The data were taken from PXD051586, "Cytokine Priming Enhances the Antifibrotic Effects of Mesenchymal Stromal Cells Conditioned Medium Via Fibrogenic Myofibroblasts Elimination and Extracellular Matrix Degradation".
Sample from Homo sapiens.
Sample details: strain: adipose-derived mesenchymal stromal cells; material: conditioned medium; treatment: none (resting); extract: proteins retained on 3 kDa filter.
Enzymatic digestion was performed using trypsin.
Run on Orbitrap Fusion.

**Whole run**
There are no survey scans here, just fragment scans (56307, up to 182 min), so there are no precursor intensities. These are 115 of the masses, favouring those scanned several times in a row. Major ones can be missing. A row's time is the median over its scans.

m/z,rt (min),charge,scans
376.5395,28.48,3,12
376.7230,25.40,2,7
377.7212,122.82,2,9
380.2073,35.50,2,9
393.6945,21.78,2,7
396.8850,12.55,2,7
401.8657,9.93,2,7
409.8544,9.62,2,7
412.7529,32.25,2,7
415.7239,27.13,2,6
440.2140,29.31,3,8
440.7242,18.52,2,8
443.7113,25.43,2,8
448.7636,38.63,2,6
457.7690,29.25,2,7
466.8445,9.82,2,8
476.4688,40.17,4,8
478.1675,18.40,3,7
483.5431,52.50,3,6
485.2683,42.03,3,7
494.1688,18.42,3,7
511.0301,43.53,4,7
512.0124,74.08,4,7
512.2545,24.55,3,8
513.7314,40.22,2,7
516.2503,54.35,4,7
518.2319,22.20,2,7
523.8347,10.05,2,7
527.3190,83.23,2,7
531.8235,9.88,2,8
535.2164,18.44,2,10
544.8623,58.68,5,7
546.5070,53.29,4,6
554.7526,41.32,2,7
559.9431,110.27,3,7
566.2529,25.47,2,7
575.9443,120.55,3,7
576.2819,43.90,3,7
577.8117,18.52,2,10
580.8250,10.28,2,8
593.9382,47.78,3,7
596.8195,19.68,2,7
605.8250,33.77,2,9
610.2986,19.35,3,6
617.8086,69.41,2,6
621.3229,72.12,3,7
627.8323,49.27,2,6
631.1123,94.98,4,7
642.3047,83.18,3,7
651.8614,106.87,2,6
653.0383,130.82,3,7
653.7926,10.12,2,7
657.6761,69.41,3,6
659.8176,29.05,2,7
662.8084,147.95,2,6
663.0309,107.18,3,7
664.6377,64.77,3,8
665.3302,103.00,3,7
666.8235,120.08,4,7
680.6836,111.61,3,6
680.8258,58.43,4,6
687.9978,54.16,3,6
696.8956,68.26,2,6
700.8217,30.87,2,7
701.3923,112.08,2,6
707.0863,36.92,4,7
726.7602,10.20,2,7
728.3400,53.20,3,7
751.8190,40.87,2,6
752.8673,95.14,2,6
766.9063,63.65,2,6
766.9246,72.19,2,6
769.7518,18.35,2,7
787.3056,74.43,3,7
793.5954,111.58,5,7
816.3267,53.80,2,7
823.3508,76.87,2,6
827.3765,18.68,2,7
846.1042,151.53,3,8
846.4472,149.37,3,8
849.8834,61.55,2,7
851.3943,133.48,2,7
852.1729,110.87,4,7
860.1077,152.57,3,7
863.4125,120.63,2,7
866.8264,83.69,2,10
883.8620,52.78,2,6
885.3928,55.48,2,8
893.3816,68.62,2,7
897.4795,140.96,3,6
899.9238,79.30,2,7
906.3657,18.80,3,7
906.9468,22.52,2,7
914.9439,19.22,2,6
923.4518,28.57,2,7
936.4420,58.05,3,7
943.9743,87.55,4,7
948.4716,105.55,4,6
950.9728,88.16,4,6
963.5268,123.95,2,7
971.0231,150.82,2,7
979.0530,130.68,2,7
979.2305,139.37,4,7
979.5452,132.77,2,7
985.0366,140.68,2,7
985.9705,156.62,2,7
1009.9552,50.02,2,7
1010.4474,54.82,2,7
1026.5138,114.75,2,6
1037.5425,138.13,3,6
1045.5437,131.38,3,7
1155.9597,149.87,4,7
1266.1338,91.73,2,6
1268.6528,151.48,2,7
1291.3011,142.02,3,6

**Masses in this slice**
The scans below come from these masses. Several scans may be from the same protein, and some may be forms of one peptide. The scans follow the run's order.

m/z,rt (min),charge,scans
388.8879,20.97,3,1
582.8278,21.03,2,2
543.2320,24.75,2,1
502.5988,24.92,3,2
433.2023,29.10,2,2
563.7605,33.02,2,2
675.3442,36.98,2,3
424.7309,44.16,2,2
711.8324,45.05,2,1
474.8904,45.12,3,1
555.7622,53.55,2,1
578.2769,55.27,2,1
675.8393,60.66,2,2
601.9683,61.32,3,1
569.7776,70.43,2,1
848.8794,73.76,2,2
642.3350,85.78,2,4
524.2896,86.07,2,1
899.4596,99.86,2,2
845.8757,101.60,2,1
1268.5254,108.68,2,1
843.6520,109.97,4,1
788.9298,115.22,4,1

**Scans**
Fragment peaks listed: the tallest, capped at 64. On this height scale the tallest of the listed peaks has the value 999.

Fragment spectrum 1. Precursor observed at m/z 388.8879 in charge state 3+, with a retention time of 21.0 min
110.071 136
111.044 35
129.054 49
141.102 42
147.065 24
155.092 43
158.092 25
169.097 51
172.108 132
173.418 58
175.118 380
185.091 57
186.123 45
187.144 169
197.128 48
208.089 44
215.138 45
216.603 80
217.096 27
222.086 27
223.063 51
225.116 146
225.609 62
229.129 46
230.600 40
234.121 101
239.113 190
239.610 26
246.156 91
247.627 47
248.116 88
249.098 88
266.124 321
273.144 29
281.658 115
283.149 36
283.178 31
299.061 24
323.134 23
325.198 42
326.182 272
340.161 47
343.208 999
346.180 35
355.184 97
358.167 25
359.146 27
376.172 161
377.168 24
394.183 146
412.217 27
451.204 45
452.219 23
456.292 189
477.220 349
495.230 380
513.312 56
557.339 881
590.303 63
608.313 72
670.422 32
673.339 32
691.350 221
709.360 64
Candidate: HQQTITIPAR
Certainty: high
Assigned peaks: [(175.118, "y1"), (246.156, "y2"), (343.208, "y3"), (172.108, "y3++"), (456.292, "y4"), (557.339, "y5"), (670.422, "y6"), (266.124, "b2"), (394.183, "b3"), (495.230, "b4"), (248.116, "b4++"), (608.313, "b5"), (709.360, "b6"), (355.184, "b6++"), (158.092, "y1-NH3"), (229.129, "y2-NH3"), (325.198, "y3-H2O"), (326.182, "y3-NH3"), (249.098, "b2-NH3"), (376.172, "b3-H2O"), (477.220, "b4-H2O"), (239.113, "b4-H2O++"), (590.303, "b5-H2O"), (691.350, "b6-H2O"), (346.180, "b6-H2O++"), (141.102, "int. PA-CO"), (169.097, "int. PA"), (187.144, "int. TI-CO"), (197.128, "int. TI-H2O"), (215.138, "int. TI"), (110.071, "Imm-H")]

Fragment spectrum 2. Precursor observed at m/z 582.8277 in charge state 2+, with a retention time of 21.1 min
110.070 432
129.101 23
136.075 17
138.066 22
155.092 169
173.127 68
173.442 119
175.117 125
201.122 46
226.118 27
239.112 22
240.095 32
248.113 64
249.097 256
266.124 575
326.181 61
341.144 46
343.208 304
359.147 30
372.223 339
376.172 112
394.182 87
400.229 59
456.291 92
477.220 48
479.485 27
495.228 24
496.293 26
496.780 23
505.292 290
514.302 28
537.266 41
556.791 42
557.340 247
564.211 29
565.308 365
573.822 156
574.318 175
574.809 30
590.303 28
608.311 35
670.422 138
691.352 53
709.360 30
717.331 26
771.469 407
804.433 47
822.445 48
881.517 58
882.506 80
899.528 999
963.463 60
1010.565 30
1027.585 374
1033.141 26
The same neutral mass as scan 1, in a different charge state and at about the same time. The peaks in common include that scan's b4, b5, b6, y1, y3, y4, y5 and y6.
Candidate: HQQTITIPAR
Certainty: high
Assigned peaks: [(175.117, "y1"), (343.208, "y3"), (456.291, "y4"), (557.340, "y5"), (670.422, "y6"), (771.469, "y7"), (899.528, "y8"), (1027.585, "y9"), (514.302, "y9++"), (266.124, "b2"), (394.182, "b3"), (495.228, "b4"), (608.311, "b5"), (709.360, "b6"), (822.445, "b7"), (326.181, "y3-NH3"), (881.517, "y8-H2O"), (882.506, "y8-NH3"), (1010.565, "y9-NH3"), (505.292, "y9-H2O++"), (248.113, "b2-H2O"), (249.097, "b2-NH3"), (376.172, "b3-H2O"), (477.220, "b4-H2O"), (590.303, "b5-H2O"), (691.352, "b6-H2O"), (804.433, "b7-H2O"), (573.822, "precursor-H2O++"), (574.318, "precursor-NH3++"), (110.070, "Imm-H")]

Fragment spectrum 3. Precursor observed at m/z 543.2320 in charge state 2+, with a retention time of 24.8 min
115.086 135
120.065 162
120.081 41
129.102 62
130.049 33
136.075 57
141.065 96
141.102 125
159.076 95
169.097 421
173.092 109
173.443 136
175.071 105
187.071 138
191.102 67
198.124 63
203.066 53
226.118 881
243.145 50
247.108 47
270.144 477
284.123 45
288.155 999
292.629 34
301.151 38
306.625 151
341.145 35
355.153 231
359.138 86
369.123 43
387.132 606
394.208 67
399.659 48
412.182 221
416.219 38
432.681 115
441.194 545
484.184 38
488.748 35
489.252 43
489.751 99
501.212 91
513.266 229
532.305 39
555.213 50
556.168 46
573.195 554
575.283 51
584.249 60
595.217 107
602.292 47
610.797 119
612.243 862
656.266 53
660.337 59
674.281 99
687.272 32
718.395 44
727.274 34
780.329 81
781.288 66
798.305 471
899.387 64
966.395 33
Candidate: ADPQC(cm)PQPAT
Certainty: high
Assigned peaks: [(120.065, "y1"), (191.102, "y2"), (288.155, "y3"), (513.266, "y5"), (674.281, "y6"), (899.387, "y8"), (187.071, "b2"), (284.123, "b3"), (412.182, "b4"), (573.195, "b5"), (798.305, "b7"), (966.395, "b9"), (173.092, "y2-H2O"), (270.144, "y3-H2O"), (656.266, "y6-H2O"), (556.168, "b5-NH3"), (159.076, "a2"), (341.145, "int. DPQ"), (387.132, "int. PQC(cm)"), (394.208, "int. PQPA"), (484.184, "int. PQC(cm)P"), (612.243, "int. PQC(cm)PQ")]

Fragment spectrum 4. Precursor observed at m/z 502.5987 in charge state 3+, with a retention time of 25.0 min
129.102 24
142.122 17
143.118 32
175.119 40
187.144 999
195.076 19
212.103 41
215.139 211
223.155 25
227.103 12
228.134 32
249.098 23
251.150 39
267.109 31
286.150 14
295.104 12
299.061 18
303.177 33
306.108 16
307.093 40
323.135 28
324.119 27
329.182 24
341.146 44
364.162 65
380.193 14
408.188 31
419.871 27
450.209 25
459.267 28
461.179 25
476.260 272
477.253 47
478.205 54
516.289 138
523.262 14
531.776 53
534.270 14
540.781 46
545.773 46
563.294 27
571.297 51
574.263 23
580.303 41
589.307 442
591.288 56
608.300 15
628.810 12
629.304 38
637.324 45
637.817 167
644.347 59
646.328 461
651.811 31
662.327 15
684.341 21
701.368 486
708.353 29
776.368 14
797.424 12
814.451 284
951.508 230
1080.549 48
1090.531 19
Candidate: TLNPEHLGQGGVQR
Certainty: high
Assigned peaks: [(175.119, "y1"), (303.177, "y2"), (459.267, "y4"), (516.289, "y5"), (644.347, "y6"), (701.368, "y7"), (814.451, "y8"), (951.508, "y9"), (476.260, "y9++"), (1080.549, "y10"), (540.781, "y10++"), (589.307, "y11++"), (646.328, "y12++"), (215.139, "b2"), (329.182, "b3"), (286.150, "y2-NH3"), (684.341, "y7-NH3"), (797.424, "y8-NH3"), (531.776, "y10-H2O++"), (580.303, "y11-H2O++"), (637.324, "y12-H2O++"), (637.817, "y12-NH3++"), (187.144, "a2"), (212.103, "int. NP"), (223.155, "int. HL-CO"), (227.103, "int. PE"), (228.134, "int. LN"), (249.098, "int. EH-H2O"), (251.150, "int. HL"), (267.109, "int. EH"), (323.135, "int. NPE-H2O"), (341.146, "int. NPE"), (364.162, "int. PEH"), (380.193, "int. EHL"), (478.205, "int. NPEH"), (534.270, "int. PEHLG"), (662.327, "int. PEHLGQ")]

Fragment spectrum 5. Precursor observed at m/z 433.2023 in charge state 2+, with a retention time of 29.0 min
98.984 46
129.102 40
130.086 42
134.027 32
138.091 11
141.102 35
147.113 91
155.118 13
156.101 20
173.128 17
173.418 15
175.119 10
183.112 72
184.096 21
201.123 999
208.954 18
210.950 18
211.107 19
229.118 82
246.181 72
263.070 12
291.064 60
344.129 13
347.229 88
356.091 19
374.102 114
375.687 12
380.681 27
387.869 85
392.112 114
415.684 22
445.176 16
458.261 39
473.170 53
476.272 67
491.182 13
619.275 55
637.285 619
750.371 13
Candidate: DLC(cm)ETVK
Certainty: high
Assigned peaks: [(147.113, "y1"), (246.181, "y2"), (347.229, "y3"), (476.272, "y4"), (637.285, "y5"), (750.371, "y6"), (375.687, "y6++"), (229.118, "b2"), (129.102, "y1-H2O"), (130.086, "y1-NH3"), (458.261, "y4-H2O"), (619.275, "y5-H2O"), (211.107, "b2-H2O"), (201.123, "a2"), (263.070, "int. C(cm)E-CO"), (291.064, "int. C(cm)E"), (374.102, "int. C(cm)ET-H2O"), (392.112, "int. C(cm)ET"), (491.182, "int. C(cm)ETV")]

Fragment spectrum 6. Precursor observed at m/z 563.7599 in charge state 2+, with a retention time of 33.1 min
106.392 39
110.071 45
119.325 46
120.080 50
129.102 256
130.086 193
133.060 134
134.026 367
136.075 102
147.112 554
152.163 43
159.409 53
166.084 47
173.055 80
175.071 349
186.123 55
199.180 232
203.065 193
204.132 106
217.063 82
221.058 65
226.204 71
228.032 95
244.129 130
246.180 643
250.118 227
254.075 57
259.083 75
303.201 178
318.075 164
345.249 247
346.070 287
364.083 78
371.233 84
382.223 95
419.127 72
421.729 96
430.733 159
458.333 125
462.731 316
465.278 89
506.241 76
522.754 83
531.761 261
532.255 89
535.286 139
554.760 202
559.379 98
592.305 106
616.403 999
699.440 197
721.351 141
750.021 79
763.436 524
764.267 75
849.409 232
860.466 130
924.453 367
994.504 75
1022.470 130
Candidate: DSC(cm)M(ox)GTLVVK
Certainty: high
Assigned peaks: [(147.112, "y1"), (246.180, "y2"), (345.249, "y3"), (458.333, "y4"), (559.379, "y5"), (616.403, "y6"), (763.436, "y7"), (382.223, "y7++"), (924.453, "y8"), (462.731, "y8++"), (506.241, "y9++"), (203.065, "b2"), (364.083, "b3"), (129.102, "y1-H2O"), (130.086, "y1-NH3"), (699.440, "y7-CH4SO"), (430.733, "y8-CH4SO++"), (346.070, "b3-H2O"), (764.267, "b7-H2O"), (175.071, "a2"), (531.761, "precursor-CH4SO++"), (554.760, "precursor-H2O++")]

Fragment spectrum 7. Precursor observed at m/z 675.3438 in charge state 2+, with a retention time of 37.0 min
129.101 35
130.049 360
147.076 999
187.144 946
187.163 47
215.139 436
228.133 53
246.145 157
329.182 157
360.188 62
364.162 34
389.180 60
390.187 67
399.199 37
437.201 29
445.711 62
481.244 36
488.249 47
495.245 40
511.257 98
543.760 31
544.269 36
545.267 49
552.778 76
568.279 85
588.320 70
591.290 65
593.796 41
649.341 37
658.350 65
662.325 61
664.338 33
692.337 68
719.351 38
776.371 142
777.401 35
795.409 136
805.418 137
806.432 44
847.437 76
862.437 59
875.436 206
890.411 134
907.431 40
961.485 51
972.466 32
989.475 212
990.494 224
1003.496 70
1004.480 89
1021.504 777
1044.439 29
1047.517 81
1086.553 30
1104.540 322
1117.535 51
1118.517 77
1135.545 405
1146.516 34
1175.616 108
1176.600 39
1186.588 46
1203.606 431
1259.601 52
Compared with scan 4, this peptide measures about 156.10 Da lighter. The peaks in common include that scan's b2 and b3. Shifted by that mass: that scan's y2 to 147.076 (y1 here), y5 to 360.188 (y4 here), y6 to 488.249 (y5 here), y7 to 545.267 (y6 here), y8 to 658.350 (y7 here).
Candidate: TLNPEHLGQGGVQ
Certainty: high
Assigned peaks: [(147.076, "y1"), (246.145, "y2"), (360.188, "y4"), (488.249, "y5"), (545.267, "y6"), (658.350, "y7"), (795.409, "y8"), (1021.504, "y10"), (511.257, "y10++"), (1135.545, "y11"), (568.279, "y11++"), (215.139, "b2"), (329.182, "b3"), (692.337, "b6"), (805.418, "b7"), (862.437, "b8"), (990.494, "b9"), (1047.517, "b10"), (1104.540, "b11"), (552.778, "b11++"), (1203.606, "b12"), (130.049, "y1-NH3"), (228.133, "y2-H2O"), (907.431, "y9-NH3"), (1003.496, "y10-H2O"), (1004.480, "y10-NH3"), (1117.535, "y11-H2O"), (1118.517, "y11-NH3"), (543.760, "b11-H2O++"), (544.269, "b11-NH3++"), (1186.588, "b12-NH3"), (593.796, "b12-NH3++"), (187.144, "a2"), (664.338, "a6"), (1175.616, "a12"), (364.162, "int. PEH"), (662.325, "int. PEHLGQ")]

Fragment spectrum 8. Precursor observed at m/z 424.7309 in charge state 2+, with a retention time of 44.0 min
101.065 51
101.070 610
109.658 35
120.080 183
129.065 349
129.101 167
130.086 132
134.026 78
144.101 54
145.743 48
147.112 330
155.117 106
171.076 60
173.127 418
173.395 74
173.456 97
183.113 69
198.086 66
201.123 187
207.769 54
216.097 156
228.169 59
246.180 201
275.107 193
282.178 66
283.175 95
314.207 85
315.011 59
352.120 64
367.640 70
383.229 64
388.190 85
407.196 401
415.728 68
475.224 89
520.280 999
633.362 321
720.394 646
Candidate: GASLLC(cm)VK
Certainty: high
Assigned peaks: [(147.112, "y1"), (246.180, "y2"), (407.196, "y3"), (520.280, "y4"), (633.362, "y5"), (720.394, "y6"), (129.065, "b2"), (216.097, "b3"), (129.101, "y1-H2O"), (130.086, "y1-NH3"), (228.169, "y2-H2O"), (198.086, "b3-H2O"), (101.070, "a2"), (415.728, "precursor-H2O++"), (173.127, "int. SL-CO"), (183.113, "int. SL-H2O"), (201.123, "int. SL"), (275.107, "int. LC(cm)"), (314.207, "int. SLL"), (388.190, "int. LLC(cm)"), (475.224, "int. SLLC(cm)")]

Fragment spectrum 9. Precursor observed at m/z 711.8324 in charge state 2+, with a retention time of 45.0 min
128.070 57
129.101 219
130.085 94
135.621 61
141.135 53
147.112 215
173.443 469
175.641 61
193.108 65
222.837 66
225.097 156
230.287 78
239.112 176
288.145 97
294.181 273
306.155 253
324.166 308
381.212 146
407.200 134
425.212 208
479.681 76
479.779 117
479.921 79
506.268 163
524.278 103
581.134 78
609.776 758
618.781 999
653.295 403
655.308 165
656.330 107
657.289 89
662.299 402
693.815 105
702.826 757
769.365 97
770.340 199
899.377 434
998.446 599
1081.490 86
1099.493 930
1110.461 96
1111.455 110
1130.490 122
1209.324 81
Candidate: VSHTVEDC(cm)LSFK
Certainty: high
Assigned peaks: [(147.112, "y1"), (294.181, "y2"), (381.212, "y3"), (655.308, "y5"), (770.340, "y6"), (899.377, "y7"), (998.446, "y8"), (1099.493, "y9"), (618.781, "y10++"), (662.299, "y11++"), (324.166, "b3"), (425.212, "b4"), (524.278, "b5"), (129.101, "y1-H2O"), (130.085, "y1-NH3"), (1081.490, "y9-H2O"), (609.776, "y10-H2O++"), (653.295, "y11-H2O++"), (306.155, "b3-H2O"), (407.200, "b4-H2O"), (506.268, "b5-H2O"), (702.826, "precursor-H2O++"), (225.097, "int. SH"), (239.112, "int. HT")]

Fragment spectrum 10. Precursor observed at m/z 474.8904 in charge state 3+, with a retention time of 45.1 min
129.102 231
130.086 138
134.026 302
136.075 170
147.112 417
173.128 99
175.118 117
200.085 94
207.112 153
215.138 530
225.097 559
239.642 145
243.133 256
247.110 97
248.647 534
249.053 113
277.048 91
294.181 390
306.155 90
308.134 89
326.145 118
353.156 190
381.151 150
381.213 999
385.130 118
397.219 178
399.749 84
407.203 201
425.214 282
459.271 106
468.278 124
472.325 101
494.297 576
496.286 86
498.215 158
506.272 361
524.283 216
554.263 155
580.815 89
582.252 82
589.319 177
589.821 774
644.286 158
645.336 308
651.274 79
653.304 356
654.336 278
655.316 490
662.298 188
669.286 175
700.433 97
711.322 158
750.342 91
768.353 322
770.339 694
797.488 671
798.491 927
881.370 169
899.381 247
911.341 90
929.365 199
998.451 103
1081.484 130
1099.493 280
The same neutral mass as scan 9, at another charge and at about the same time. Recurring here: scan 9's y2, y3, y5, y6, y7, y8, y9 and y11++.
Candidate: VSHTVEDC(cm)LSFK
Certainty: high
Assigned peaks: [(147.112, "y1"), (294.181, "y2"), (381.213, "y3"), (494.297, "y4"), (655.316, "y5"), (770.339, "y6"), (899.381, "y7"), (998.451, "y8"), (1099.493, "y9"), (662.298, "y11++"), (425.214, "b4"), (524.283, "b5"), (768.353, "b7"), (929.365, "b8"), (129.102, "y1-H2O"), (130.086, "y1-NH3"), (881.370, "y7-H2O"), (1081.484, "y9-H2O"), (306.155, "b3-H2O"), (407.203, "b4-H2O"), (506.272, "b5-H2O"), (750.342, "b7-H2O"), (397.219, "a4"), (496.286, "a5"), (225.097, "int. SH"), (249.053, "int. DC(cm)-CO"), (277.048, "int. DC(cm)"), (308.134, "int. SHT-H2O"), (326.145, "int. SHT")]

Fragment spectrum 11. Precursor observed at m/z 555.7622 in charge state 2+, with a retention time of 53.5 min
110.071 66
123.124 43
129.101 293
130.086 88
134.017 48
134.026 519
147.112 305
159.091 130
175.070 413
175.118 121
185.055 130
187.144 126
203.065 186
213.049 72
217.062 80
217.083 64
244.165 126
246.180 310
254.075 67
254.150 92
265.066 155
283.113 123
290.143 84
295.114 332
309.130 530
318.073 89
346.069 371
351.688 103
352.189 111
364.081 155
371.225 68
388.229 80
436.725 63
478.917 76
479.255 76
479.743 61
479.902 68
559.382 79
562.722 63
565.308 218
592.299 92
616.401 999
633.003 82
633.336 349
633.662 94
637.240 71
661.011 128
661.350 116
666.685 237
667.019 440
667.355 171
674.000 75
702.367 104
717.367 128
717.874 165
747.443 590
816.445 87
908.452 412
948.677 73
Against scan 6, the neutral mass is about 16.00 Da lighter. Shared peaks include scan 6's b2, b3, y1, y2, y5 and y6. Moved by the same mass: scan 6's y7 to 747.443, y8 to 908.452.
Candidate: DSC(cm)MGTLVVK
Certainty: high
Assigned peaks: [(147.112, "y1"), (246.180, "y2"), (559.382, "y5"), (616.401, "y6"), (747.443, "y7"), (908.452, "y8"), (203.065, "b2"), (364.081, "b3"), (129.101, "y1-H2O"), (130.086, "y1-NH3"), (185.055, "b2-H2O"), (346.069, "b3-H2O"), (175.070, "a2"), (371.225, "int. GTLV")]

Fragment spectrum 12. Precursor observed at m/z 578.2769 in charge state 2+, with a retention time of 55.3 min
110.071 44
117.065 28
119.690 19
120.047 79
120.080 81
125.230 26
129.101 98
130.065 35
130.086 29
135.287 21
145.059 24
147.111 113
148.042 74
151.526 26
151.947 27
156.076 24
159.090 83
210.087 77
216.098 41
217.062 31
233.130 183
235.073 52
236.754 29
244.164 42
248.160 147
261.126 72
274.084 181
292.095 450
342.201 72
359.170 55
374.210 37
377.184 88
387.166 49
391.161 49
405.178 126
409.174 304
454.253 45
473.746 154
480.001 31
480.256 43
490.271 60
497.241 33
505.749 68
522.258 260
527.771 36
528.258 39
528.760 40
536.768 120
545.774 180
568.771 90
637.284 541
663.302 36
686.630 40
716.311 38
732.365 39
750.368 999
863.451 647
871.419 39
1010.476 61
Candidate: GSM(ox)ILDIC(cm)TK isolated at M+1
Certainty: high
Assigned peaks: [(147.111, "y1"), (248.160, "y2"), (409.174, "y3"), (522.258, "y4"), (637.284, "y5"), (750.368, "y6"), (863.451, "y7"), (1010.476, "y8"), (505.749, "y8++"), (145.059, "b2"), (292.095, "b3"), (405.178, "b4"), (129.101, "y1-H2O"), (130.086, "y1-NH3"), (391.161, "y3-H2O"), (473.746, "y8-CH4SO++"), (274.084, "b3-H2O"), (387.166, "b4-H2O"), (117.065, "a2"), (377.184, "a4"), (545.774, "precursor-CH4SO++"), (568.771, "precursor-H2O++"), (217.062, "int. SM(ox)-H2O"), (233.130, "int. M(ox)I-CO"), (235.073, "int. SM(ox)"), (261.126, "int. M(ox)I"), (342.201, "int. ILD"), (374.210, "int. M(ox)IL")]

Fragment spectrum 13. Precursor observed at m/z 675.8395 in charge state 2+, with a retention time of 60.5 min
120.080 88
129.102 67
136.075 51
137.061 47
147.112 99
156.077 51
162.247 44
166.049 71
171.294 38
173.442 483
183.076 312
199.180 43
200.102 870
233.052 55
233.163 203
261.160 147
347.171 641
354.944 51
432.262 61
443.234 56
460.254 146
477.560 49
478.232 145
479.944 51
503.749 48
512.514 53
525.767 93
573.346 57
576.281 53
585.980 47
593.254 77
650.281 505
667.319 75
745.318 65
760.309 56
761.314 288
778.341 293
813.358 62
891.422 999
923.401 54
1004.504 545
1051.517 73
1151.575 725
Candidate: AQFILQGDAC(cm)VK
Certainty: high
Assigned peaks: [(147.112, "y1"), (478.232, "y4"), (593.254, "y5"), (650.281, "y6"), (778.341, "y7"), (891.422, "y8"), (1004.504, "y9"), (1151.575, "y10"), (200.102, "b2"), (347.171, "b3"), (460.254, "b4"), (129.102, "y1-H2O"), (761.314, "y7-NH3"), (183.076, "b2-NH3"), (432.262, "a4"), (667.319, "precursor-NH3++"), (233.163, "int. FI-CO"), (261.160, "int. FI"), (120.080, "Imm-F")]

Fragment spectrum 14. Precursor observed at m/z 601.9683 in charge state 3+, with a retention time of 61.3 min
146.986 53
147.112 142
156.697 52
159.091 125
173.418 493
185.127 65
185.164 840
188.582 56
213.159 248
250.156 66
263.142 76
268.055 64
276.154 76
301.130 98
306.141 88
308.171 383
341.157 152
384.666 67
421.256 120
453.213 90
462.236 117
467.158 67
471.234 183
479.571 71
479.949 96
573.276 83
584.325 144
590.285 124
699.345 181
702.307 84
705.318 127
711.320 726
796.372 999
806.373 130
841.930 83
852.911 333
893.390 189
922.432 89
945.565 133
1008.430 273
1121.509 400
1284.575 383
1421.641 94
Candidate: VIAVHYLDSTDQWEK
Certainty: high
Assigned peaks: [(147.112, "y1"), (276.154, "y2"), (462.236, "y3"), (590.285, "y4"), (705.318, "y5"), (806.373, "y6"), (893.390, "y7"), (1008.430, "y8"), (1121.509, "y9"), (1284.575, "y10"), (1421.641, "y11"), (711.320, "y11++"), (796.372, "y13++"), (852.911, "y14++"), (213.159, "b2"), (573.276, "y4-NH3"), (702.307, "y11-H2O++"), (185.164, "a2"), (185.127, "int. IA"), (301.130, "int. HY"), (308.171, "int. AVH"), (421.256, "int. IAVH"), (471.234, "int. AVHY"), (159.091, "Imm-W")]

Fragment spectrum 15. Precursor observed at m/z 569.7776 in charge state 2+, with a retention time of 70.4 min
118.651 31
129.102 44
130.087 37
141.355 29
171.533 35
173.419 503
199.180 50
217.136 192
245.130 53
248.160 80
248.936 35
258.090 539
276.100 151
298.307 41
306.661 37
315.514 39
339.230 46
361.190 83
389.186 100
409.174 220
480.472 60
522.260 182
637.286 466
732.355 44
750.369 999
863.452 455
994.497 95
Candidate: GSMILDIC(cm)TK
Certainty: high
Assigned peaks: [(248.160, "y2"), (409.174, "y3"), (522.260, "y4"), (637.286, "y5"), (750.369, "y6"), (863.452, "y7"), (994.497, "y8"), (276.100, "b3"), (389.186, "b4"), (129.102, "y1-H2O"), (130.087, "y1-NH3"), (732.355, "y6-H2O"), (258.090, "b3-H2O"), (361.190, "a4"), (217.136, "int. MI-CO"), (245.130, "int. MI")]

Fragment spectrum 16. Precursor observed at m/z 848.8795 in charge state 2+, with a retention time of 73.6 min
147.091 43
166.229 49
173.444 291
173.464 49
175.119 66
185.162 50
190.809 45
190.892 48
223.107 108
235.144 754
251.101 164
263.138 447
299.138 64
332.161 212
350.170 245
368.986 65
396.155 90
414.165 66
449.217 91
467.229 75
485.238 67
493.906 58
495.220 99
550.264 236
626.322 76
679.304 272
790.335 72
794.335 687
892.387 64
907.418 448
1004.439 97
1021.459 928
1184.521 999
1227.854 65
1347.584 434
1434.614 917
Candidate: VYSYYNLDETC(cm)IR
Certainty: high
Assigned peaks: [(175.119, "y1"), (449.217, "y3"), (550.264, "y4"), (679.304, "y5"), (794.335, "y6"), (907.418, "y7"), (1021.459, "y8"), (1184.521, "y9"), (1347.584, "y10"), (1434.614, "y11"), (263.138, "b2"), (350.170, "b3"), (790.335, "b6"), (1004.439, "y8-NH3"), (332.161, "b3-H2O"), (495.220, "b4-H2O"), (235.144, "a2"), (223.107, "int. YS-CO"), (251.101, "int. YS"), (396.155, "int. YSY-H2O"), (414.165, "int. YSY")]

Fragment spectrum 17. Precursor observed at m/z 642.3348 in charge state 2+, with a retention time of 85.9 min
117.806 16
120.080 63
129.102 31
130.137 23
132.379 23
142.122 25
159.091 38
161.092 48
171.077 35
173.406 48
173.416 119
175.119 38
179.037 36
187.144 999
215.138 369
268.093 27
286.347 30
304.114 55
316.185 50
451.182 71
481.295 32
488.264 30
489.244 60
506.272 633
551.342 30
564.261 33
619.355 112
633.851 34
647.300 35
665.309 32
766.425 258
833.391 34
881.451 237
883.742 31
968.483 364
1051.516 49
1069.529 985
Candidate: TITSDFIPSFR
Certainty: high
Assigned peaks: [(175.119, "y1"), (506.272, "y4"), (619.355, "y5"), (766.425, "y6"), (881.451, "y7"), (968.483, "y8"), (1069.529, "y9"), (215.138, "b2"), (316.185, "b3"), (665.309, "b6"), (488.264, "y4-H2O"), (489.244, "y4-NH3"), (1051.516, "y9-H2O"), (647.300, "b6-H2O"), (187.144, "a2"), (304.114, "int. TSD"), (451.182, "int. TSDF"), (120.080, "Imm-F")]

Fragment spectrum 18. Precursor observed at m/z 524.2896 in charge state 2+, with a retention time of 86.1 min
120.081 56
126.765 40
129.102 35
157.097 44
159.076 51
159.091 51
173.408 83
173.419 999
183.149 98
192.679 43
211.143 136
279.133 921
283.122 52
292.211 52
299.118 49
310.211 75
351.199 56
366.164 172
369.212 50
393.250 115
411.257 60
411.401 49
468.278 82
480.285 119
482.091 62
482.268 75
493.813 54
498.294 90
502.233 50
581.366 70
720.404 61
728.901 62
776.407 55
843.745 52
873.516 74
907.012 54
Candidate: TGIPIVTSPY
Certainty: high
Assigned peaks: [(279.133, "y2"), (366.164, "y3"), (776.407, "y7"), (159.076, "b2"), (369.212, "b4"), (581.366, "b6"), (351.199, "b4-H2O"), (310.211, "int. PIV"), (411.257, "int. PIVT"), (498.294, "int. PIVTS")]

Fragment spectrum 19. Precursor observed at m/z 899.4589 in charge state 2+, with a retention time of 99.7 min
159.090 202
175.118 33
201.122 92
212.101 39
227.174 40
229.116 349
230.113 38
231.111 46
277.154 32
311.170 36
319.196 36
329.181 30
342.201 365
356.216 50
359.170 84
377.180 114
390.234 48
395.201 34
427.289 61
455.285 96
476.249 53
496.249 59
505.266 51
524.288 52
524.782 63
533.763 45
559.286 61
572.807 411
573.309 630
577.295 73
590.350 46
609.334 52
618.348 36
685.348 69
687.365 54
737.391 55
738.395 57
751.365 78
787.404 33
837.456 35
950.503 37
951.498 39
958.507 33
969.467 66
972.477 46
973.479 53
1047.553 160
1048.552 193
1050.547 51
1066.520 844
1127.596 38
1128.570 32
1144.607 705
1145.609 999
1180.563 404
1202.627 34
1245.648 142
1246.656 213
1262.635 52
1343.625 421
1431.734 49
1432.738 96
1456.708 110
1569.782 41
Candidate: VELLYNPAFC(cm)SLATAK
Certainty: high
Assigned peaks: [(319.196, "y3"), (390.234, "y4"), (590.350, "y6"), (751.365, "y7"), (969.467, "y9"), (1066.520, "y10"), (533.763, "y10++"), (1180.563, "y11"), (1343.625, "y12"), (1456.708, "y13"), (1569.782, "y14"), (229.116, "b2"), (342.201, "b3"), (455.285, "b4"), (618.348, "b5"), (1047.553, "b9"), (201.122, "a2"), (427.289, "a4"), (356.216, "int. ELL"), (1048.552, "b9 M+1")]
Probable co-eluting peptide: FTQVTPTSLSAQWTPPNVQLTGYR, charge 3, m/z 898.13; its peaks: y1 175.118, b3 377.180, y3 395.201, b4 476.249, y4 496.249, b5 577.295, y5 609.334, y6 737.391, y8 950.503, y10 1144.607, y11 1245.648, y12 1431.734

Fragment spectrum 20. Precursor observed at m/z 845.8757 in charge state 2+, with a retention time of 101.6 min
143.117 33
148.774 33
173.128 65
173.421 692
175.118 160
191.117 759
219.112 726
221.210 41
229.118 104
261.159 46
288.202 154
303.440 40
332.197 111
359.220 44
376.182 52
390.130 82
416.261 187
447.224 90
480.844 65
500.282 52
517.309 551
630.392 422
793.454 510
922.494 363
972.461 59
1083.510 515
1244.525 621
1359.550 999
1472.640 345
Candidate: AFLDC(cm)C(cm)EYITQLR
Certainty: high
Assigned peaks: [(175.118, "y1"), (288.202, "y2"), (416.261, "y3"), (517.309, "y4"), (630.392, "y5"), (793.454, "y6"), (922.494, "y7"), (1083.510, "y8"), (1244.525, "y9"), (1359.550, "y10"), (1472.640, "y11"), (219.112, "b2"), (332.197, "b3"), (447.224, "b4"), (500.282, "y4-NH3"), (191.117, "a2"), (229.118, "int. LD"), (261.159, "int. FL"), (390.130, "int. LDC(cm)")]

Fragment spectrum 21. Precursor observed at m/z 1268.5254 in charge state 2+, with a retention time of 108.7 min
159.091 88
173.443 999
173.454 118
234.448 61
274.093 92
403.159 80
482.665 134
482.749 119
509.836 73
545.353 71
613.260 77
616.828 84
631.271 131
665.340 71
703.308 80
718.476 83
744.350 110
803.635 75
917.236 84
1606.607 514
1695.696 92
Candidate: DTWVELWPEAEEC(cm)QDEENQK
Certainty: low
Assigned peaks: [(1606.607, "y13"), (403.159, "b3"), (631.271, "b5"), (744.350, "b6"), (613.260, "b5-H2O"), (159.091, "Imm-W")]

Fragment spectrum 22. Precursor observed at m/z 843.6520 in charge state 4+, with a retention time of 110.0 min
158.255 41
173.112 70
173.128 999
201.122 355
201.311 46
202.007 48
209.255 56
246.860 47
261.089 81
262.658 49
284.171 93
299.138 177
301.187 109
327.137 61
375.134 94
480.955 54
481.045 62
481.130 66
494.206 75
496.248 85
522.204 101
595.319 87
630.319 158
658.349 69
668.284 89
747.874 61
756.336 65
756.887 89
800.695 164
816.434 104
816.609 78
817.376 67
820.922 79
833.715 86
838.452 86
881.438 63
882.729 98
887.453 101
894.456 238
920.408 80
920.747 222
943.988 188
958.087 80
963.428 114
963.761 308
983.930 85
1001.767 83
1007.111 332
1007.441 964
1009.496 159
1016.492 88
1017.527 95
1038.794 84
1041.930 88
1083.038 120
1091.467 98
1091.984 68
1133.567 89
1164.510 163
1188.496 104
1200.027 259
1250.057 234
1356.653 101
Candidate: YYGGGYGSTQATFMVFQALAQYQKDVPDHK isolated at M+1
Certainty: fairly high
Assigned peaks: [(284.171, "y2"), (496.248, "y4"), (595.319, "y5"), (838.452, "y7"), (756.887, "y13++"), (820.922, "y14++"), (894.456, "y15++"), (943.988, "y16++"), (1009.496, "y17++"), (1083.038, "y18++"), (1133.567, "y19++"), (327.137, "b2"), (747.874, "y13-H2O++"), (1188.496, "b12-H2O"), (299.138, "a2")]

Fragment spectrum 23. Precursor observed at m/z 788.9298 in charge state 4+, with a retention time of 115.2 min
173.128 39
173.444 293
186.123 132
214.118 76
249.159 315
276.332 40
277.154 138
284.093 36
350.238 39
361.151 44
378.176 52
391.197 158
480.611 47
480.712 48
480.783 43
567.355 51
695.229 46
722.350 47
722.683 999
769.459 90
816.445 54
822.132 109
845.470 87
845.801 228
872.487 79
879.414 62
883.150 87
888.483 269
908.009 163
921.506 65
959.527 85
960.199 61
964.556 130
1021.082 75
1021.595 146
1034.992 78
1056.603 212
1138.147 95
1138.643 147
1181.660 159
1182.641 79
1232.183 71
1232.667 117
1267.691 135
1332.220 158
Candidate: LYNVEATSYALLALLARKDYDTTPPVVR
Certainty: high
Assigned peaks: [(567.355, "y5"), (769.459, "y7"), (872.487, "y15++"), (908.009, "y16++"), (964.556, "y17++"), (1021.082, "y18++"), (1056.603, "y19++"), (1138.147, "y20++"), (1181.660, "y21++"), (1232.183, "y22++"), (1267.691, "y23++"), (845.470, "y23+++"), (1332.220, "y24++"), (888.483, "y24+++"), (921.506, "y25+++"), (959.527, "y26+++"), (277.154, "b2"), (391.197, "b3"), (249.159, "a2"), (186.123, "int. NV-CO"), (214.118, "int. NV"), (845.801, "y23+++ M+1"), (1138.643, "y20++ M+1")]

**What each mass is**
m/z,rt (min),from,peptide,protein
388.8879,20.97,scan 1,HQQTITIPAR,"C3 of Bos taurus, a contaminant"
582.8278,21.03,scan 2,HQQTITIPAR,"C3 of Bos taurus, a contaminant"
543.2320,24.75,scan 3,ADPQC(cm)PQPAT,"C3 of Bos taurus, a contaminant"
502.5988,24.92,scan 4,TLNPEHLGQGGVQR,"C3 of Bos taurus, a contaminant"
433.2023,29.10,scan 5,DLC(cm)ETVK,"C3 of Bos taurus, a contaminant"
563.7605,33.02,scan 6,DSC(cm)M(ox)GTLVVK,"C3 of Bos taurus, a contaminant"
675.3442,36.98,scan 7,TLNPEHLGQGGVQ,"C3 of Bos taurus, a contaminant"
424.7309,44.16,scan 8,GASLLC(cm)VK,CD248
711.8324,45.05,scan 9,VSHTVEDC(cm)LSFK,"C3 of Bos taurus, a contaminant"
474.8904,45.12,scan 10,VSHTVEDC(cm)LSFK,"C3 of Bos taurus, a contaminant"
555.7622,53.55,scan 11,DSC(cm)MGTLVVK,"C3 of Bos taurus, a contaminant"
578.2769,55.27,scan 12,GSM(ox)ILDIC(cm)TK isolated at M+1,"C3 of Bos taurus, a contaminant"
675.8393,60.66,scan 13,AQFILQGDAC(cm)VK,"C3 of Bos taurus, a contaminant"
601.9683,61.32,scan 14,VIAVHYLDSTDQWEK,"C3 of Bos taurus, a contaminant"
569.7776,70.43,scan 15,GSMILDIC(cm)TK,"C3 of Bos taurus, a contaminant"
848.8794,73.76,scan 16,VYSYYNLDETC(cm)IR,"C3 of Bos taurus, a contaminant"
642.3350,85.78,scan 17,TITSDFIPSFR,"C3 of Bos taurus, a contaminant"
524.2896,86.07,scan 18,TGIPIVTSPY,"C3 of Bos taurus, a contaminant"
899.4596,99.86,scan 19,VELLYNPAFC(cm)SLATAK,"C3 of Bos taurus, a contaminant"
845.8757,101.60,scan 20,AFLDC(cm)C(cm)EYITQLR,"C3 of Bos taurus, a contaminant"
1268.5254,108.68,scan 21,DTWVELWPEAEEC(cm)QDEENQK (uncertain),"C3 of Bos taurus, a contaminant, if the peptide is right"
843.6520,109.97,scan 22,YYGGGYGSTQATFMVFQALAQYQKDVPDHK isolated at M+1,"C3 of Bos taurus, a contaminant"
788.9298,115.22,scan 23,LYNVEATSYALLALLARKDYDTTPPVVR,"C3 of Bos taurus, a contaminant"

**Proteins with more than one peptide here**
- Scans 1, 2, 3, 4, 5, 6, 7, 9, 10, 11, 12, 13, 14, 15, 16, 17, 18, 19, 20, 22 and 23: 17 peptides of Complement C3 (C3, Q2UVX4, Bos taurus), a common contaminant. These scans cover residues 343-352, 518-528, 555-564, 656-665, 709-733, 863-878, 881-890, 945-958, 1021-1035, 1098-1104, 1226-1253, 1260-1289, 1381-1390, 1449-1460 and 1477-1489 of its 1661 residues. Scan 21 may belong here too.